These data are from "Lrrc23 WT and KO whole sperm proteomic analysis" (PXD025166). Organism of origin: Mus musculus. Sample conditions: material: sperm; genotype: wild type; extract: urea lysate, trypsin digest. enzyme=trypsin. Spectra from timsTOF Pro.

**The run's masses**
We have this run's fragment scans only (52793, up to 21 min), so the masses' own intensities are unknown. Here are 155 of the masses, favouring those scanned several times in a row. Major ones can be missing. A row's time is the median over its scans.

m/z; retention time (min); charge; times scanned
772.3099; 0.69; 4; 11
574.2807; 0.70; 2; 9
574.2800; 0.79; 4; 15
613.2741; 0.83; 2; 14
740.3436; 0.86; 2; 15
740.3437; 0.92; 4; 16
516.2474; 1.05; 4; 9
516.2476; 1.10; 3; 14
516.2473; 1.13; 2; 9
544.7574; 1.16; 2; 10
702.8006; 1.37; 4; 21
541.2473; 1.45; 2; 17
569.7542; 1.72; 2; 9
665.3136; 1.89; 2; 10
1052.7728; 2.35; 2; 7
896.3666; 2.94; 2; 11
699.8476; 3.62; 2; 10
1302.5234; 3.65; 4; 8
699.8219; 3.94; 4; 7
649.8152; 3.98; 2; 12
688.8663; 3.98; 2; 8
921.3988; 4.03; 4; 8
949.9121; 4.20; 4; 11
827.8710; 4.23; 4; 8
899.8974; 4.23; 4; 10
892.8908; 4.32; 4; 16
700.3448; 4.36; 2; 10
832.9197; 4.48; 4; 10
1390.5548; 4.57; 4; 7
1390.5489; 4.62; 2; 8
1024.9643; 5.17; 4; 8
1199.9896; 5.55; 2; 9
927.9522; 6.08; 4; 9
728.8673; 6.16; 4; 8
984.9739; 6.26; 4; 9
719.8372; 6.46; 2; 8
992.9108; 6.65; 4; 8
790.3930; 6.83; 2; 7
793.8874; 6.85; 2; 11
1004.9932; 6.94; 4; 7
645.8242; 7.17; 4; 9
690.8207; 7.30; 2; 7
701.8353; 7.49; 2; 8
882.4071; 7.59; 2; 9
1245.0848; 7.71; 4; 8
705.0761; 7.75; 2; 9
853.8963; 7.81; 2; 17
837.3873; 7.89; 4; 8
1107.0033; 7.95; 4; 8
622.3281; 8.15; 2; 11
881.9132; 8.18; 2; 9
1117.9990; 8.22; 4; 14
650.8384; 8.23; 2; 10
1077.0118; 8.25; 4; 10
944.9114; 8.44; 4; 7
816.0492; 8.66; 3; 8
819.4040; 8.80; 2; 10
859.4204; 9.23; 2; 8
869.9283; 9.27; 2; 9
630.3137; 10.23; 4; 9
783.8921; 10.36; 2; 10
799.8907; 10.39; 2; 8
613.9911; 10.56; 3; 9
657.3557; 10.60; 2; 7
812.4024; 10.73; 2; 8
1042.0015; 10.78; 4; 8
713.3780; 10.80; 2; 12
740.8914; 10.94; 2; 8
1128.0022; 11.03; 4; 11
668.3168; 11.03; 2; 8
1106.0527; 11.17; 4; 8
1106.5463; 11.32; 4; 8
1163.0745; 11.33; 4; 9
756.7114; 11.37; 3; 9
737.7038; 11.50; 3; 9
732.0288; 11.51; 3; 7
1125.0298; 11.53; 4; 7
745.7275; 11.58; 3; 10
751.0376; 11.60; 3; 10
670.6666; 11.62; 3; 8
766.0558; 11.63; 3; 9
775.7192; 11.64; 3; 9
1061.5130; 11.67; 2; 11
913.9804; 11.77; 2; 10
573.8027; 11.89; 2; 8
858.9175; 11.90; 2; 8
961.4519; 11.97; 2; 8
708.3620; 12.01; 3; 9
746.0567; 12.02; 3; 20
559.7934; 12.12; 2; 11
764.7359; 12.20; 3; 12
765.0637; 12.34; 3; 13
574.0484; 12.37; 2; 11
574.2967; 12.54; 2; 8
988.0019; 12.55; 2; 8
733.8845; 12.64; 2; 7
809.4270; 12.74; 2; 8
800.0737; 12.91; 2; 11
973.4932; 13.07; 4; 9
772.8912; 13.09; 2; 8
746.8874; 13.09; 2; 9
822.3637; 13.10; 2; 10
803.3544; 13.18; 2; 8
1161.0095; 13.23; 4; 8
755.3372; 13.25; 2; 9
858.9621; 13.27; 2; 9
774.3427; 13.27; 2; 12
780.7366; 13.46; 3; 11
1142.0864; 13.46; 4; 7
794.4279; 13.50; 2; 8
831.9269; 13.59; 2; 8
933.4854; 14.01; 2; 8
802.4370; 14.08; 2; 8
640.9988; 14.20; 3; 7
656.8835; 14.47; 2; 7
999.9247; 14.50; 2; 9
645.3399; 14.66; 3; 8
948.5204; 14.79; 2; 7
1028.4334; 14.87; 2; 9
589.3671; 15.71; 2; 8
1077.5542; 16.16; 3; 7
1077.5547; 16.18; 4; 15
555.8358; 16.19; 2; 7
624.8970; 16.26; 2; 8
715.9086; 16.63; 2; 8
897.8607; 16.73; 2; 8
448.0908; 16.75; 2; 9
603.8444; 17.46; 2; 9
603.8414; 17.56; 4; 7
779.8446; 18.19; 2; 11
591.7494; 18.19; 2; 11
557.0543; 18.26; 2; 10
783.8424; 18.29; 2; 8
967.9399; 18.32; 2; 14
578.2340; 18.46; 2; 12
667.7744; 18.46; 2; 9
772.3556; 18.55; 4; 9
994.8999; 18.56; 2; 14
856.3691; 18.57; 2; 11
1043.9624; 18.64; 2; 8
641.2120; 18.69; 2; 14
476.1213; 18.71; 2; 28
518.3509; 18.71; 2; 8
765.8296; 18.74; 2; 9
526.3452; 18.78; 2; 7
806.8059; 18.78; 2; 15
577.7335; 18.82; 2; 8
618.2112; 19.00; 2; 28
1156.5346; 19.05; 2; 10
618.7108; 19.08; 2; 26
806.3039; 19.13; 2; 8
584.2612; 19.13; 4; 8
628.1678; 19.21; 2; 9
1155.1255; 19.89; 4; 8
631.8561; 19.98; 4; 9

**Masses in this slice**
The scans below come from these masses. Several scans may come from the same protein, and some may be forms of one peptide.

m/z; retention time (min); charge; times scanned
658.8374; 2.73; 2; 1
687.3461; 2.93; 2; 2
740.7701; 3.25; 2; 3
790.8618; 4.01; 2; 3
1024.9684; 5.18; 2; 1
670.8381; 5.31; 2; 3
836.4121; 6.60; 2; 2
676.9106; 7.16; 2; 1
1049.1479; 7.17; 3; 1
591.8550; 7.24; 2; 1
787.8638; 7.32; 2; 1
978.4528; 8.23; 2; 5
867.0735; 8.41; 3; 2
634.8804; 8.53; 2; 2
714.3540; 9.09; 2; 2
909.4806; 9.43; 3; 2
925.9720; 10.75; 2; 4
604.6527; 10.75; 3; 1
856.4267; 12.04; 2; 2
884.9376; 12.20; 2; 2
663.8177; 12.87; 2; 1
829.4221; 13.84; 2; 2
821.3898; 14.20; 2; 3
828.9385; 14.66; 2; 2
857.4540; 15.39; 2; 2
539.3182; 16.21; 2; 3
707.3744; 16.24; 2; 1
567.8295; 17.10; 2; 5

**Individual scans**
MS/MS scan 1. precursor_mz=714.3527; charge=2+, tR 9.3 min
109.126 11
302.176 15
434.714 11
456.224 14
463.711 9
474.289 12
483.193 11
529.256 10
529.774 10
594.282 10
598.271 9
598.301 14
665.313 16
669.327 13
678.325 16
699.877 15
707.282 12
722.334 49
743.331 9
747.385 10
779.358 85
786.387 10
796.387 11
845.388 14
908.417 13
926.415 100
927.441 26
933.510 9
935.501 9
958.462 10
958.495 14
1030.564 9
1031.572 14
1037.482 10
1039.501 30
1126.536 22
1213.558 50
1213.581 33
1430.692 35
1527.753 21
Putative IDs:
* TISSLFGGGTSSDAK | almost certain, 99%
Protein: Hypoxia up-regulated protein 1 (Hyou1, Q9JKR6)
Fragment annotation: b3 (302.176), y10++ (463.711), y7 (665.313), y8 (722.334), y9 (779.358), y10-H2O (908.417), y10 (926.415), y11 (1039.501), y12 (1126.536), y13 (1213.581)

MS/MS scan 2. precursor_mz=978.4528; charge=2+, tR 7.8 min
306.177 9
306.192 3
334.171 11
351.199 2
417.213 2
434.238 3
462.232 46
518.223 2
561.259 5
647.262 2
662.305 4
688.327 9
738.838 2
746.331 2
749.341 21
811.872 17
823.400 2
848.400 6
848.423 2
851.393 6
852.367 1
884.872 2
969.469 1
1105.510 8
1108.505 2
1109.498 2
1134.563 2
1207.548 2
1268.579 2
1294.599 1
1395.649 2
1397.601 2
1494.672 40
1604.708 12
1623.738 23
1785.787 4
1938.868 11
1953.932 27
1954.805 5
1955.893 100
Putative IDs:
* (cam)-LYQPEYQEVSTEEQR | highly likely, 90%
Protein: Hypoxia up-regulated protein 1 (Hyou1, Q9JKR6)
Fragment annotation: a2 (306.177), b2 (334.171), a3 (434.238), b3 (462.232), int YQPE (518.223), y4 (561.259), int PEYQE (647.262), y5 (662.305), b5 (688.327), y12-H2O++ (738.838), int PEYQEV (746.331), y6 (749.341), y13++ (811.872), a6 (823.400), y7 (848.400), b6 (851.393), y14-NH3++ (884.872), y9 (1105.510), b8 (1108.505), b9 (1207.548), y10 (1268.579), b10 (1294.599), b11 (1395.649), y11 (1397.601), y12 (1494.672), y13-H2O (1604.708), y14 (1785.787), precursor (1955.893)

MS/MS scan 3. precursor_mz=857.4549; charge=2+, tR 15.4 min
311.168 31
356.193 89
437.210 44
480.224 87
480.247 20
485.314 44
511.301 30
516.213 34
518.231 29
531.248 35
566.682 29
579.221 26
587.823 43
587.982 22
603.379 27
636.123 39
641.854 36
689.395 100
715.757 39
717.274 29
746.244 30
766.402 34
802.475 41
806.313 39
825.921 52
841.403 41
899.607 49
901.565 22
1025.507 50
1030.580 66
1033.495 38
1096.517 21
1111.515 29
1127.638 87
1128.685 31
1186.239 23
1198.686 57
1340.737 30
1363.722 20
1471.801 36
Putative IDs:
* (cam)-NALC(cam)APEVISLINSR | more likely than not, 70%
Protein: FAS-associated factor 2 (Faf2, Q3TDN2), if the peptide is right
Fragment annotation: b3 (356.193), b4 (516.213), y6 (689.395), y7 (802.475), b9 (1025.507), y9 (1030.580), y10 (1127.638), y11 (1198.686), y13 (1471.801)

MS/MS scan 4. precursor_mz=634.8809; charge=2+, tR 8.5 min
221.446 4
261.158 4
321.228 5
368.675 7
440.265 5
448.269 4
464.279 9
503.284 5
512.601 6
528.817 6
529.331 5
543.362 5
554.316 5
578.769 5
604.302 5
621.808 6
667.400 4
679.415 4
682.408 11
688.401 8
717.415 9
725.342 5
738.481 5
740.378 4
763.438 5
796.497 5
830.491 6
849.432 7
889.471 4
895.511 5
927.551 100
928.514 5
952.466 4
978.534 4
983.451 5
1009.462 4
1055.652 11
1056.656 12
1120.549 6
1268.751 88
Putative IDs:
* (cam)-GVKPITLELGGK | more likely than not, 65%
Protein: 4-trimethylaminobutyraldehyde dehydrogenase (Aldh9a1, Q9JLJ2), if the peptide is right
Fragment annotation: y3 (261.158), b8++ (448.269), y9++ (464.279), y5 (503.284), int PITLE (554.316), int PITLEL (667.400), y7 (717.415), y8 (830.491), b8 (895.511), y9 (927.551), y10 (1055.652), y10 M+1 (1056.656), precursor (1268.751)

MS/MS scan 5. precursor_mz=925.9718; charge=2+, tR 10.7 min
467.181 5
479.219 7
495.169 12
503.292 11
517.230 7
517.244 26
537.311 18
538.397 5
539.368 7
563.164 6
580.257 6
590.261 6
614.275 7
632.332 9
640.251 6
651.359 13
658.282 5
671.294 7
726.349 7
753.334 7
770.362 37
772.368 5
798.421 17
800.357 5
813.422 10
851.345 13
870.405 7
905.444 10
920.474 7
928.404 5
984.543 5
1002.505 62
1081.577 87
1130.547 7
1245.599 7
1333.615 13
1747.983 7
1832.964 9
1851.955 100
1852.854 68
Putative IDs:
* LNEQEGVPSVFNPPPAR | highly likely, 90%
Protein: FAS-associated factor 2 (Faf2, Q3TDN2)
Fragment annotation: y5 (537.311), b5 (614.275), y6 (651.359), b6 (671.294), b7-NH3 (753.334), b7 (770.362), y7 (798.421), y10 (1081.577)

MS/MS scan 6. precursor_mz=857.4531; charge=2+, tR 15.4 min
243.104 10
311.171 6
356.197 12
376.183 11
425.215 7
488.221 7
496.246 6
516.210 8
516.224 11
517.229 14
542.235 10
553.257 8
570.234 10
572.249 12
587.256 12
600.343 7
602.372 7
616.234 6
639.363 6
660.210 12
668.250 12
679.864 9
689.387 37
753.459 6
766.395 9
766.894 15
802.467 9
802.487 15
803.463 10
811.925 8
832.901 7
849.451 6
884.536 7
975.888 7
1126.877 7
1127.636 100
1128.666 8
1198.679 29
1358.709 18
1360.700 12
Putative IDs:
* (cam)-NALC(cam)APEVISLINSR | more likely than not, 65%
Protein: FAS-associated factor 2 (Faf2, Q3TDN2), if the peptide is right
Fragment annotation: b2 (243.104), b3 (356.197), b4 (516.224), b5-NH3 (570.234), b5 (587.256), y5 (602.372), y12++ (679.864), y6 (689.387), y7 (802.487), y8-NH3 (884.536), y10 (1127.636), y11 (1198.679), y12 (1358.709)

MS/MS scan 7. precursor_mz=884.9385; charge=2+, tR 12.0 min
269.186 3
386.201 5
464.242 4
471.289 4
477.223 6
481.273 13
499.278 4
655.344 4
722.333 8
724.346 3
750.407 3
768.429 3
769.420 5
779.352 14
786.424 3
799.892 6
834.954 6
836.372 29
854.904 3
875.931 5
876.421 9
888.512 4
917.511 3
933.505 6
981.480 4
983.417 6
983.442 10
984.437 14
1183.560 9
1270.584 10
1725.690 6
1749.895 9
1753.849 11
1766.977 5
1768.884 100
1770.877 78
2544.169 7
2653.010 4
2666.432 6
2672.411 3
Putative IDs:
* LGNTISSLFGGGTSSD(cam)AK | more likely than not, 65%
Protein: Hypoxia up-regulated protein 1 (Hyou1, Q9JKR6), if the peptide is right
Fragment annotation: b4 (386.201), a5 (471.289), y4 (477.223), b5-H2O (481.273), b5 (499.278), b7-H2O (655.344), y7 (722.333), b8-H2O (768.429), b8-NH3 (769.420), y8 (779.352), b8 (786.424), y16++ (799.892), y9 (836.372), precursor-H2O++ (875.931), precursor-NH3++ (876.421), b9 (933.505), y10 (983.442), y12 (1183.560), y13 (1270.584)

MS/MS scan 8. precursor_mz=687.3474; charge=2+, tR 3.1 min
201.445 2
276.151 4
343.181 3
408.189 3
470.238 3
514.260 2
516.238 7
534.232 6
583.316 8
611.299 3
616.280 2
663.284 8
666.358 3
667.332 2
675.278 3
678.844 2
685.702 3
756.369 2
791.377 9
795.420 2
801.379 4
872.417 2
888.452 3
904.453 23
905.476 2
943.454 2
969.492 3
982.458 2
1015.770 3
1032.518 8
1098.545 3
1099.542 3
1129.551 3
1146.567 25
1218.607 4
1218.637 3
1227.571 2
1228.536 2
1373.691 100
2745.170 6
Putative IDs:
* (cam)-VANQIKEEEEK | more likely than not, 65%
Protein: SEC23-interacting protein (Sec23ip, Q6NZC7), if the peptide is right
Fragment annotation: y2 (276.151), b4 (470.238), y4-H2O (516.238), y4 (534.232), b5 (583.316), y5 (663.284), precursor-NH3++ (678.844), y6 (791.377), y7 (904.453), b8 (969.492), y8 (1032.518), b9 (1098.545), b9 M+1 (1099.542), y9-NH3 (1129.551), y9 (1146.567), b10 (1227.571), precursor (1373.691)

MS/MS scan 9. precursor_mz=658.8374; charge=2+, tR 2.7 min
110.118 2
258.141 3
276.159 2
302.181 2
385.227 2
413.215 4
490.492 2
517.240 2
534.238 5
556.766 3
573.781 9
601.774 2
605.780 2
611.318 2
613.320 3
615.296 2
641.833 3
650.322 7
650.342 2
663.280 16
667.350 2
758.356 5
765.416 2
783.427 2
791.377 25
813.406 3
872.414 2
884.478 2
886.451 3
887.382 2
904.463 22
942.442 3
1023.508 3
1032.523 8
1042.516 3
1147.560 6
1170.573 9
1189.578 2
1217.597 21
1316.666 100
Putative IDs:
* VANQIKEEEEK | almost certain, 99%
Protein: SEC23-interacting protein (Sec23ip, Q6NZC7)
Fragment annotation: y2-H2O (258.141), y2 (276.159), b4 (413.215), y4 (534.238), y9++ (573.781), precursor-NH3++ (650.322), y5 (663.280), b7-H2O (765.416), b7 (783.427), y6 (791.377), y7-H2O (886.451), y7 (904.463), b9-H2O (1023.508), y8 (1032.523), b10 (1170.573), y10 (1217.597), precursor (1316.666)

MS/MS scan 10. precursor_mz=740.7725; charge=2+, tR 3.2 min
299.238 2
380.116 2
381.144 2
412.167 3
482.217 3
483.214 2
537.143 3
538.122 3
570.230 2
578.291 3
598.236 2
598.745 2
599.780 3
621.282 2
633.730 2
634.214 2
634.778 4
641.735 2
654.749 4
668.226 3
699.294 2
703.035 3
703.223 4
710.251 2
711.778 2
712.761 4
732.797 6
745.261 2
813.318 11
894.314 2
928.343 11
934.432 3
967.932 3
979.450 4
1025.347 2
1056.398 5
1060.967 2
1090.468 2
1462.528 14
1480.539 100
Putative IDs:
* GDDHQDSDEFC(cam)R | highly likely, 90%
Protein: FAS-associated factor 2 (Faf2, Q3TDN2)
Fragment annotation: y3 (482.217), y10++ (654.749), b6 (668.226), y6 (813.318), y7 (928.343), y8 (1056.398), precursor (1480.539)

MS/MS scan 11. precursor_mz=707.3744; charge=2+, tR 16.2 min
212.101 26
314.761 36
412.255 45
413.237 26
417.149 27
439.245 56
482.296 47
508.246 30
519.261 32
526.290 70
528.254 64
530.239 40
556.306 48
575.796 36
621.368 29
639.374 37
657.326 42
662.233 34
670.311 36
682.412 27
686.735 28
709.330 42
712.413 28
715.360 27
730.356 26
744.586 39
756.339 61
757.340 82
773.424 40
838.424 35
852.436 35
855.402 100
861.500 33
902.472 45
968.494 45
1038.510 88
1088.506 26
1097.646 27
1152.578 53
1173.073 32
Putative IDs:
* NALC(cam)APEVISLIN | about even, 55%
Protein: FAS-associated factor 2 (Faf2, Q3TDN2), if the peptide is right
Fragment annotation: b5 (530.239), b7 (756.339), b8 (855.402), b9 (968.494), b10-NH3 (1038.510)

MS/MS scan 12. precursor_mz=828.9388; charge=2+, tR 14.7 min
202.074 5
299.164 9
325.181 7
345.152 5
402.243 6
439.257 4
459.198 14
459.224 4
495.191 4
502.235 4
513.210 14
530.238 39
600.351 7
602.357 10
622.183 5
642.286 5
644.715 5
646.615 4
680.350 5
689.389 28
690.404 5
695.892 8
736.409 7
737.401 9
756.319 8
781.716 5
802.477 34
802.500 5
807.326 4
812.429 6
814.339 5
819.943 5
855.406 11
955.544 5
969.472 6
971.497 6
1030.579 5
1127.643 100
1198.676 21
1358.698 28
Putative IDs:
* NALC(cam)APEVISLINSR | almost certain, 99%
Protein: FAS-associated factor 2 (Faf2, Q3TDN2)
Fragment annotation: b3 (299.164), b4 (459.198), b5-NH3 (513.210), b5 (530.238), y5 (602.357), y6 (689.389), y13++ (736.409), b7 (756.319), y7 (802.477), precursor-H2O++ (819.943), b8 (855.406), y9 (1030.579), y10 (1127.643), y11 (1198.676), y12 (1358.698)

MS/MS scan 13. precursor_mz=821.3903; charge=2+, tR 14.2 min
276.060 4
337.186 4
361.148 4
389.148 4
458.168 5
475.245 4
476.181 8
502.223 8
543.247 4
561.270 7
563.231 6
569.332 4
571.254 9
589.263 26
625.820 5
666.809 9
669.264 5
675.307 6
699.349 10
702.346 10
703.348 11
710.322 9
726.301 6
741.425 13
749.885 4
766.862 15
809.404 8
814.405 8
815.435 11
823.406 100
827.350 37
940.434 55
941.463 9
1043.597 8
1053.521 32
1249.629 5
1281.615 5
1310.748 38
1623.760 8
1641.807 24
Putative IDs:
* SLC(cam)DLILTYDGESR | almost certain, 99%
Protein: Steroid 17-alpha-hydroxylase/17,20 lyase (Cyp17a1, P27786)
Fragment annotation: b3 (361.148), int LC(cam)D (389.148), b4-H2O (458.168), b4 (476.181), a5 (561.270), y5 (563.231), b5-H2O (571.254), b5 (589.263), b6 (702.346), y6 (726.301), b7 (815.435), y7 (827.350), y8 (940.434), y9 (1053.521), y11 (1281.615)

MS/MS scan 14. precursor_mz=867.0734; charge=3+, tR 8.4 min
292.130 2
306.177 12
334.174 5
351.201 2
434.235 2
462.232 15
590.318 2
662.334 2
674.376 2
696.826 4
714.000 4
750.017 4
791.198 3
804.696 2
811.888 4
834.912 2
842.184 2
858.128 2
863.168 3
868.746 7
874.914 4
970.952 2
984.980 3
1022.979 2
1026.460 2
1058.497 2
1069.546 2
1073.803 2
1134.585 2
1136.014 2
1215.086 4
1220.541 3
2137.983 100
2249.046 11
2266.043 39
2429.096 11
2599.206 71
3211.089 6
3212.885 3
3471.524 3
Putative IDs:
* (cam)-LYQPEYQEVSTEEQREEISGK | about even, 40%
Protein: Hypoxia up-regulated protein 1 (Hyou1, Q9JKR6), if the peptide is right
Fragment annotation: int YQ (292.130), a2 (306.177), b2 (334.174), a3 (434.235), b3 (462.232), y6 (662.334), y12++ (696.826), y15++ (874.914), y9-NH3 (1058.497), y18 (2137.983), y19 (2266.043), y20 (2429.096), precursor (2599.206)

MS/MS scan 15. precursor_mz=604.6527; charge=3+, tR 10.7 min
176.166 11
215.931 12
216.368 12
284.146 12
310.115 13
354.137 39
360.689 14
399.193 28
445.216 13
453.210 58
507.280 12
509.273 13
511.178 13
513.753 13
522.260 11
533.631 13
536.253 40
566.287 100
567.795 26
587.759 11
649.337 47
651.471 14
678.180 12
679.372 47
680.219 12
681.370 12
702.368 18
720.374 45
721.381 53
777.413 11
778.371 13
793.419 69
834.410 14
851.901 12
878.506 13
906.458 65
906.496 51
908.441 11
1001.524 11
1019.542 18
Putative IDs:
* DTHVIINLWALHHDK | almost certain, 99%
Protein: Steroid 17-alpha-hydroxylase/17,20 lyase (Cyp17a1, P27786)
Fragment annotation: b3 (354.137), y6++ (360.689), y3 (399.193), y7-NH3++ (445.216), b4 (453.210), y4 (536.253), b5 (566.287), y5 (649.337), b6 (679.372), y6-H2O (702.368), y6 (720.374), y12-NH3++ (721.381), b7 (793.419), a8 (878.506), y7 (906.458), b8 (906.496), y8-H2O (1001.524), y8 (1019.542)

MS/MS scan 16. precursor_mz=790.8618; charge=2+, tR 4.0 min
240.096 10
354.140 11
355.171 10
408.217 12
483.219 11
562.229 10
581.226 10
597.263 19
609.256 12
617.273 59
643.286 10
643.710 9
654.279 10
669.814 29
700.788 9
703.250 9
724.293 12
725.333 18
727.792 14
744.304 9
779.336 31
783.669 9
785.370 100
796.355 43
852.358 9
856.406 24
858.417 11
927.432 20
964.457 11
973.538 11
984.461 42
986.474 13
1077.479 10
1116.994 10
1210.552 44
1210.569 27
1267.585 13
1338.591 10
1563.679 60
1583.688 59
Putative IDs:
* (cam)-GQAGPEGAAPAPEEDK | about even, 50%
Protein: Hypoxia up-regulated protein 1 (Hyou1, Q9JKR6), if the peptide is right
Fragment annotation: b4-NH3 (354.140), b6 (597.263), y5 (617.273), b7 (654.279), y14++ (669.814), b8 (725.333), b9-NH3 (779.336), y7 (785.370), b9 (796.355), y8 (856.406), y9 (927.432), b11 (964.457), y10 (984.461), y12 (1210.552), y13 (1267.585), y14 (1338.591)

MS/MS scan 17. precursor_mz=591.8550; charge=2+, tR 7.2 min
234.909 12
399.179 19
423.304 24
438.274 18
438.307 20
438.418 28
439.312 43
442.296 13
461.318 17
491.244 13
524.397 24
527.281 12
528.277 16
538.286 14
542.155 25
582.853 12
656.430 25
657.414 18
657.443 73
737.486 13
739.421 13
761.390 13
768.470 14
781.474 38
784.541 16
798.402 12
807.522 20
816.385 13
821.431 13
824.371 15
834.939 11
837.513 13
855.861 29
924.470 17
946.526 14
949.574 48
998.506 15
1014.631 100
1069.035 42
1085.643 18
Putative IDs:
* PATEKPVLLSK | almost certain, 98%
Protein: Hypoxia up-regulated protein 1 (Hyou1, Q9JKR6)
Fragment annotation: b4 (399.179), int KPVL (438.307), y4-H2O (442.296), b5 (527.281), precursor-H2O++ (582.853), y6 (656.430), y7 (784.541), b9 (949.574), y9 (1014.631), y10 (1085.643)

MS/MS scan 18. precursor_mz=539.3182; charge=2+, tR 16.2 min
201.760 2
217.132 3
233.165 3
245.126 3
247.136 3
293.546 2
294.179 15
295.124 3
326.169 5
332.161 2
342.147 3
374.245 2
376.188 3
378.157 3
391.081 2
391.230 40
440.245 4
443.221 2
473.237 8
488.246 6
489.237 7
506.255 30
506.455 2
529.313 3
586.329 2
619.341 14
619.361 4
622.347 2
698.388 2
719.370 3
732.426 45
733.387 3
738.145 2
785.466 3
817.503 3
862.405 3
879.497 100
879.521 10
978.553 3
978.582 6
Putative IDs:
* VVFLIDPFK | almost certain, 99%
Protein: Steroid 17-alpha-hydroxylase/17,20 lyase (Cyp17a1, P27786)
Fragment annotation: int PF-CO (217.132), int PF (245.126), y2 (294.179), int IDP (326.169), y3 (391.230), y7++ (440.245), int IDPF (473.237), y4-H2O (488.246), y4-NH3 (489.237), y4 (506.255), y5 (619.341), y6 (732.426), y7 (879.497), y8 (978.553)

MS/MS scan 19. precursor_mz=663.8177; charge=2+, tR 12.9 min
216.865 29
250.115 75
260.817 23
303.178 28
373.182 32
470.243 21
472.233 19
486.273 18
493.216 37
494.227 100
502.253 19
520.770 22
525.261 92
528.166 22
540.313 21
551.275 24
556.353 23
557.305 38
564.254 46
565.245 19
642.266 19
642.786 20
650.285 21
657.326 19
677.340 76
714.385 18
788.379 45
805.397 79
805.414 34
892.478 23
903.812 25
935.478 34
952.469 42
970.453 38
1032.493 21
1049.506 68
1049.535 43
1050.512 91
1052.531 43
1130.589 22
Putative IDs:
* NYPFQIAC(cam)WK | almost certain, 99%
Protein: 4-trimethylaminobutyraldehyde dehydrogenase (Aldh9a1, Q9JLJ2)
Fragment annotation: a2 (250.115), int PFQ (373.182), y3 (493.216), y8++ (525.261), int PFQIA (557.305), y4 (564.254), b5 (650.285), y5 (677.340), y6-NH3 (788.379), y6 (805.397), y7 (952.469), y8-NH3 (1032.493), y8 (1049.535)

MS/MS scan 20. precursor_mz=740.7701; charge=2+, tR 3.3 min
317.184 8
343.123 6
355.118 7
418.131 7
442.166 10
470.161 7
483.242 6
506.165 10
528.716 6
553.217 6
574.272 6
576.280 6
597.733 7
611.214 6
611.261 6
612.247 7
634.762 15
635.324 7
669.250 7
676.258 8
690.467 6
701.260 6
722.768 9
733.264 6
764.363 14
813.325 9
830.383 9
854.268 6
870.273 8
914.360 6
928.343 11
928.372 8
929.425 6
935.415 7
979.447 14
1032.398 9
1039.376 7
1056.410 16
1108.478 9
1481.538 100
Same precursor as scan 10 and at about the same time. Recurring here: scan 10's y6, y7 and y8.
Putative IDs:
* GDDHQDSDEFC(cam)R | more likely than not, 80%
Protein: FAS-associated factor 2 (Faf2, Q3TDN2), if the peptide is right
Fragment annotation: y8++ (528.716), y4 (611.261), y6 (813.325), b8 (870.273), y7 (928.343), y8-NH3 (1039.376), y8 (1056.410)

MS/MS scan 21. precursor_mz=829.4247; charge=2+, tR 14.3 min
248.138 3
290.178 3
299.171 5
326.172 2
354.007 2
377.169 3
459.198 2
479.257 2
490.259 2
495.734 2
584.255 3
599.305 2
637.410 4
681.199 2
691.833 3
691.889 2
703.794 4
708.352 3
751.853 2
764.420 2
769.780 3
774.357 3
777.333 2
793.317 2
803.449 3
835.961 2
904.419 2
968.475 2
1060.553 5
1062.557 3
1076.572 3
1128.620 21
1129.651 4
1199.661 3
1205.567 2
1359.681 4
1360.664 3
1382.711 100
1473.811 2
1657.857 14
Compared with scan 12, this peptide measures about 0.97 Da heavier. The peaks in common include scan 12's b3 and b4. Shifted by that mass: that scan's y7 to 803.449, y10 to 1128.620, y11 to 1199.661, y12 to 1359.681.
Putative IDs:
* NALC(cam)APEVISLIN(deam)SR | more likely than not, 80%
Protein: FAS-associated factor 2 (Faf2, Q3TDN2), if the peptide is right
Fragment annotation: b3 (299.171), y3 (377.169), b4 (459.198), y4 (490.259), y7 (803.449), b9 (968.475), y10 (1128.620), y11 (1199.661), y12 (1359.681)

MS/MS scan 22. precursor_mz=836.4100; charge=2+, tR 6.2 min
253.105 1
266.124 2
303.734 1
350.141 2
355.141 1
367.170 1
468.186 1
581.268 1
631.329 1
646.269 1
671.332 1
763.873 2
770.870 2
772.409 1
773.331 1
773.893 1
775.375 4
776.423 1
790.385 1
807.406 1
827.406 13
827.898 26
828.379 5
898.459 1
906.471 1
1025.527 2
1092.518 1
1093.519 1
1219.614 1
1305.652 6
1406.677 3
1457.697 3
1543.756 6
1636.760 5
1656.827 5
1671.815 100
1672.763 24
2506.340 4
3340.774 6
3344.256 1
Putative IDs:
* (cam)-AHTSTTQLQEELEK | about even, 40%
Protein: SEC23-interacting protein (Sec23ip, Q6NZC7), if the peptide is right
Fragment annotation: b2 (266.124), b3 (367.170), y13-NH3++ (763.873), y6 (775.375), precursor-H2O++ (827.406), precursor-NH3++ (827.898), y11 (1305.652), y12 (1406.677), y13 (1543.756), precursor (1671.815)

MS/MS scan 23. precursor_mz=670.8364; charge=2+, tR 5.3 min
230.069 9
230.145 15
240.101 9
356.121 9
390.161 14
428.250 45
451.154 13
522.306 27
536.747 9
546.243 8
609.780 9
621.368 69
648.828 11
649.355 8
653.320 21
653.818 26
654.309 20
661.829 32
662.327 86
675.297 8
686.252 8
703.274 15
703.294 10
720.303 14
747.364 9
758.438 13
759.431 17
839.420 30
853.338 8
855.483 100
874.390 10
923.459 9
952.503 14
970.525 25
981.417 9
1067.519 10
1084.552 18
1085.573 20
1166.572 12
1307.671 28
Putative IDs:
* (cam)-QADNPHVALYR | more likely than not, 70%
Protein: Hypoxia up-regulated protein 1 (Hyou1, Q9JKR6), if the peptide is right
Fragment annotation: b2-NH3 (240.101), y7++ (428.250), y4 (522.306), y5 (621.368), precursor-H2O++ (661.829), precursor-NH3++ (662.327), b6-NH3 (703.274), b6 (720.303), y6 (758.438), y7 (855.483), y8-NH3 (952.503), y9-NH3 (1067.519), y9 (1084.552), b10 (1166.572)

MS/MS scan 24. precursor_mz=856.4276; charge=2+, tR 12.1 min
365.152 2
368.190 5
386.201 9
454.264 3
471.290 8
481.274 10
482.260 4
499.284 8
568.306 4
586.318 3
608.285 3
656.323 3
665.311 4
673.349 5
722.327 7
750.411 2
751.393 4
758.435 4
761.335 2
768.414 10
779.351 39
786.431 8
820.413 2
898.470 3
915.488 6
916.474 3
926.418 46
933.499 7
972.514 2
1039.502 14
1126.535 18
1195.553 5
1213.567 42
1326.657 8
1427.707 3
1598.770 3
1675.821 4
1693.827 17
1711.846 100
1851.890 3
Against scan 1, this peptide measures about 284.15 Da heavier. The peaks in common include scan 1's y7, y8, y9, y10, y11, y12 and y13. Shifted by that mass: scan 1's b3 to 586.318 (b6 here).
Putative IDs:
* LGNTISSLFGGGTSSDAK | almost certain, 99%
Protein: Hypoxia up-regulated protein 1 (Hyou1, Q9JKR6)
Fragment annotation: b4-H2O (368.190), b4 (386.201), a5 (471.290), b5-H2O (481.274), b5-NH3 (482.260), b5 (499.284), b6-H2O (568.306), b6 (586.318), y6 (608.285), b7-NH3 (656.323), y7 (665.311), b7 (673.349), y8 (722.327), a8 (758.435), y9-H2O (761.335), b8-H2O (768.414), y9 (779.351), b8 (786.431), b9-H2O (915.488), b9-NH3 (916.474), y10 (926.418), b9 (933.499), b10-H2O (972.514), y11 (1039.502), y12 (1126.535), y13-H2O (1195.553), y13 (1213.567), y14 (1326.657), y15 (1427.707), y17 (1598.770), precursor (1711.846)

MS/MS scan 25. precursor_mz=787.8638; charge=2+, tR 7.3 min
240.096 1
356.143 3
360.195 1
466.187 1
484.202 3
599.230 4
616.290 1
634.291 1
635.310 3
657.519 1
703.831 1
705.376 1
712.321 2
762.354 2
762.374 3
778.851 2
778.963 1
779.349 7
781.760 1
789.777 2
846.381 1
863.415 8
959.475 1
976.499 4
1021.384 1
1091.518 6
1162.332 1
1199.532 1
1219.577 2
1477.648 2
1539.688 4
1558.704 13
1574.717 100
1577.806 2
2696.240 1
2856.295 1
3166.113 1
Putative IDs:
* PEEQDLTQEQTEK | almost certain, 99%
Protein: FAS-associated factor 2 (Faf2, Q3TDN2)
Fragment annotation: b3 (356.143), b4-H2O (466.187), b4 (484.202), b5 (599.230), y5-H2O (616.290), b6 (712.321), y6 (762.354), precursor-H2O++ (778.851), precursor-NH3++ (779.349), y7-NH3 (846.381), y7 (863.415), y8-NH3 (959.475), y8 (976.499), y9 (1091.518), y10 (1219.577), y12 (1477.648), precursor (1574.717)

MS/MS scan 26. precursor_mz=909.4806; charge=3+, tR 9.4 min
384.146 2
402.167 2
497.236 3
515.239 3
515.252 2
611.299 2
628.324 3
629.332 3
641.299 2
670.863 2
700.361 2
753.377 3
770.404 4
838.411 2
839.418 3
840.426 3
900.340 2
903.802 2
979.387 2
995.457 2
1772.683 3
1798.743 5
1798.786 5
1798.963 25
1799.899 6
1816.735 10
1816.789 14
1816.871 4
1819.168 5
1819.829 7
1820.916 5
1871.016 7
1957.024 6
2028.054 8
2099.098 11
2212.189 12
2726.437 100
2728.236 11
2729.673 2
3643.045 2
Putative IDs:
* (cam)-GAESILAASAPPQHQERPGAVAIGSVR | less likely, 15%
* GAE(cam)SILAASAPPQHQERPGAVAIGSVR | less likely, 15%
Localization is not certain.
Protein: Ataxin-2-like protein (Atxn2l, Q7TQH0), if the peptide is right
Fragment annotation for the first candidate: b4-H2O (384.146), b4 (402.167), b5-H2O (497.236), b5 (515.252), b6 (628.324), b8 (770.404), b9-H2O (839.418), precursor-NH3+++ (903.802), y17 (1798.963), y19 (1957.024), y20 (2028.054), y21 (2099.098), y22 (2212.189), precursor (2726.437)

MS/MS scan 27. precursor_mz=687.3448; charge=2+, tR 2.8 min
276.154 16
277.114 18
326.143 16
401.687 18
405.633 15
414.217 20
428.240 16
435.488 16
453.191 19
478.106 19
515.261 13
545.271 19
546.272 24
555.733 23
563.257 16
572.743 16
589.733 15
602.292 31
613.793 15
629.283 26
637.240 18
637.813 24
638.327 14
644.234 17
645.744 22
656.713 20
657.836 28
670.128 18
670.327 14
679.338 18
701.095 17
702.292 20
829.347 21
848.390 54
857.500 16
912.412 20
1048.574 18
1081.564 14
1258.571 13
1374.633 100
Putative IDs:
* VANQIKE(cam)EEEK | less likely, 20%
* VANQIKEE(cam)EEK | less likely, 20%
* VANQIKEEE(cam)EK | less likely, 20%
* VANQIK(cam)EEEEK | less likely, 5%
Localization is not certain.
Protein: SEC23-interacting protein (Sec23ip, Q6NZC7), if the peptide is right
Fragment annotation for the first candidate: y2 (276.154), y8++ (545.271), y9++ (602.292), y10++ (637.813), y5-H2O (702.292), y6 (848.390)

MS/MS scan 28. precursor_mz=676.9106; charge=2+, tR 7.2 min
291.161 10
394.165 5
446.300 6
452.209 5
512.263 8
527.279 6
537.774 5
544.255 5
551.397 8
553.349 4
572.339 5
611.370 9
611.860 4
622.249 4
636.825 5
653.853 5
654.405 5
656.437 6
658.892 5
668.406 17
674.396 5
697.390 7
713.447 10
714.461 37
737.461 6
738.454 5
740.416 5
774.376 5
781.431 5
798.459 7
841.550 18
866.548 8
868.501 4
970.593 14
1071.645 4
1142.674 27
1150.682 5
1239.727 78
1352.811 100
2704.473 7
Putative IDs:
* LPATEK(cam)PVLLSK | more likely than not, 75%
Protein: Hypoxia up-regulated protein 1 (Hyou1, Q9JKR6), if the peptide is right
Fragment annotation: b5 (512.263), y11-H2O++ (611.370), y11-NH3++ (611.860), y6 (656.437), precursor-NH3++ (668.406), b6 (697.390), y7 (841.550), y8 (970.593), y9 (1071.645), y10 (1142.674), y11 (1239.727), precursor (1352.811)

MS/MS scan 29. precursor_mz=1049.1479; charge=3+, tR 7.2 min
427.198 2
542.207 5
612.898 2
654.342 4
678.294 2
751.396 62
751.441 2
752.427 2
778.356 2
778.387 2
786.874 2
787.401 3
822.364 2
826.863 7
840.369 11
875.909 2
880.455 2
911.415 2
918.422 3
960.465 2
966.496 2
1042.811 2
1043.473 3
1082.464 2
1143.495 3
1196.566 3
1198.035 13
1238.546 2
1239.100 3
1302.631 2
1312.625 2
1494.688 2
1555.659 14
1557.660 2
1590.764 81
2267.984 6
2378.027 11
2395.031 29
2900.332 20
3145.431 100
Putative IDs:
* DEPAEQGELKEEAEPPAEETSQPPPSEPK | highly likely, 90%
Protein: Hypoxia up-regulated protein 1 (Hyou1, Q9JKR6)
Fragment annotation: b5 (542.207), y6 (654.342), b12++ (678.294), y7 (751.396), b14++ (778.356), y15-H2O++ (786.874), b15++ (826.863), y18++ (960.465), y9 (966.496), precursor-NH3+++ (1043.473), y11 (1196.566), b22++ (1198.035), y24++ (1302.631), b14 (1555.659), y15 (1590.764), b22-NH3 (2378.027), b22 (2395.031), precursor (3145.431)

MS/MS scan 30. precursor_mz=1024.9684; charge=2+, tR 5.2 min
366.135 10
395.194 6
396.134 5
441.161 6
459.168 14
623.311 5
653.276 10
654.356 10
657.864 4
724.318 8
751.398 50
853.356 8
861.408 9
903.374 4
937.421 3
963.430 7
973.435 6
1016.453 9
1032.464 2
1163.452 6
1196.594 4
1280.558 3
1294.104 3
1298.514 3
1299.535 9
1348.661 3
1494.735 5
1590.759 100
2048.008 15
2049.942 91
Relative to scan 29, this peptide measures about 1096.50 Da lighter. Shared peaks include scan 29's y6, y7 and y15. Moved by the same mass: that scan's b14 to 459.168 (b4 here), b22 to 1298.514 (b12 here).
Putative IDs:
* EEAEPPAEETSQPPPSEPK | highly likely, 90%
Protein: Hypoxia up-regulated protein 1 (Hyou1, Q9JKR6)
Fragment annotation: int AEPP (395.194), b4-H2O (441.161), b4 (459.168), b6 (653.276), y6 (654.356), b7 (724.318), y7 (751.398), b8 (853.356), precursor-NH3++ (1016.453), y11 (1196.594), b12 (1298.514), y15 (1590.759)

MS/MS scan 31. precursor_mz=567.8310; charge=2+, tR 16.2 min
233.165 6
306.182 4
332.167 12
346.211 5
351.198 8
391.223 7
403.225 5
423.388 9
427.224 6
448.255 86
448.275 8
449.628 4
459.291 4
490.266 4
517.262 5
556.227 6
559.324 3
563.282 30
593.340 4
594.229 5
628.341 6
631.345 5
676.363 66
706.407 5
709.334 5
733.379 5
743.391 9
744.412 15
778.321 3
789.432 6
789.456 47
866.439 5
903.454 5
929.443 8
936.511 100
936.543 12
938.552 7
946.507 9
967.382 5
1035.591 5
Putative IDs: no confident match

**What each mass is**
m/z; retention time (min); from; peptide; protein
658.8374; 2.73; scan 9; VANQIKEEEEK; Sec23ip
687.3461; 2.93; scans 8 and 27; (cam)-VANQIKEEEEK (uncertain); Sec23ip, if the peptide is right
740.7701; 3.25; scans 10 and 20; GDDHQDSDEFC(cam)R; Faf2
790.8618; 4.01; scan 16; (cam)-GQAGPEGAAPAPEEDK (uncertain); Hyou1, if the peptide is right
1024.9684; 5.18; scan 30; EEAEPPAEETSQPPPSEPK; Hyou1
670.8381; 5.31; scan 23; (cam)-QADNPHVALYR (uncertain); Hyou1, if the peptide is right
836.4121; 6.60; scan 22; (cam)-AHTSTTQLQEELEK (only a guess); Sec23ip, if the peptide is right
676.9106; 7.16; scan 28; LPATEK(cam)PVLLSK (uncertain); Hyou1, if the peptide is right
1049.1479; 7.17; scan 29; DEPAEQGELKEEAEPPAEETSQPPPSEPK; Hyou1
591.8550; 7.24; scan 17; PATEKPVLLSK; Hyou1
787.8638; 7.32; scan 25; PEEQDLTQEQTEK; Faf2
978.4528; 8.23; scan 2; (cam)-LYQPEYQEVSTEEQR; Hyou1
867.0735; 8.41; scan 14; (cam)-LYQPEYQEVSTEEQREEISGK (only a guess); Hyou1, if the peptide is right
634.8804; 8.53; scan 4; (cam)-GVKPITLELGGK (uncertain); Aldh9a1, if the peptide is right
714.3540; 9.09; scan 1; TISSLFGGGTSSDAK; Hyou1
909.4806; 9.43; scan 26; (cam)-GAESILAASAPPQHQERPGAVAIGSVR (only a guess); Atxn2l, if the peptide is right
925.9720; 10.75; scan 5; LNEQEGVPSVFNPPPAR; Faf2
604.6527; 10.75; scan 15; DTHVIINLWALHHDK; Cyp17a1
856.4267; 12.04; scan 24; LGNTISSLFGGGTSSDAK; Hyou1
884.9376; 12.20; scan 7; LGNTISSLFGGGTSSD(cam)AK (uncertain); Hyou1, if the peptide is right
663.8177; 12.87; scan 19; NYPFQIAC(cam)WK; Aldh9a1
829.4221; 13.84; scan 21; NALC(cam)APEVISLIN(deam)SR (uncertain); Faf2, if the peptide is right
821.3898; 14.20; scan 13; SLC(cam)DLILTYDGESR; Cyp17a1
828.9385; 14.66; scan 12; NALC(cam)APEVISLINSR; Faf2
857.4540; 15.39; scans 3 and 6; (cam)-NALC(cam)APEVISLINSR (uncertain); Faf2, if the peptide is right
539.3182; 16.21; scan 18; VVFLIDPFK; Cyp17a1
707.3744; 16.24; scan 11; NALC(cam)APEVISLIN (uncertain); Faf2, if the peptide is right
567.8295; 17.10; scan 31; unknown; -

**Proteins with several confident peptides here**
- Scans 1, 2, 17, 24, 29 and 30: 6 peptides of Hypoxia up-regulated protein 1 (Hyou1, Q9JKR6). These scans cover residues 577-594, 614-642, 754-768 and 879-889 of its 999 residues. Scans 7, 14, 16, 23 and 28 may belong here too.
- Scans 5, 10, 12 and 25: 4 peptides of FAS-associated factor 2 (Faf2, Q3TDN2). These scans cover residues 4-16, 51-67 and 179-205 of its 445 residues. Scans 3, 6, 11, 20 and 21 may belong here too.
- Scans 13, 15 and 18: 3 peptides of Steroid 17-alpha-hydroxylase/17,20 lyase (Cyp17a1, P27786). These scans cover residues 151-164, 388-402 and 481-489 of its 507 residues.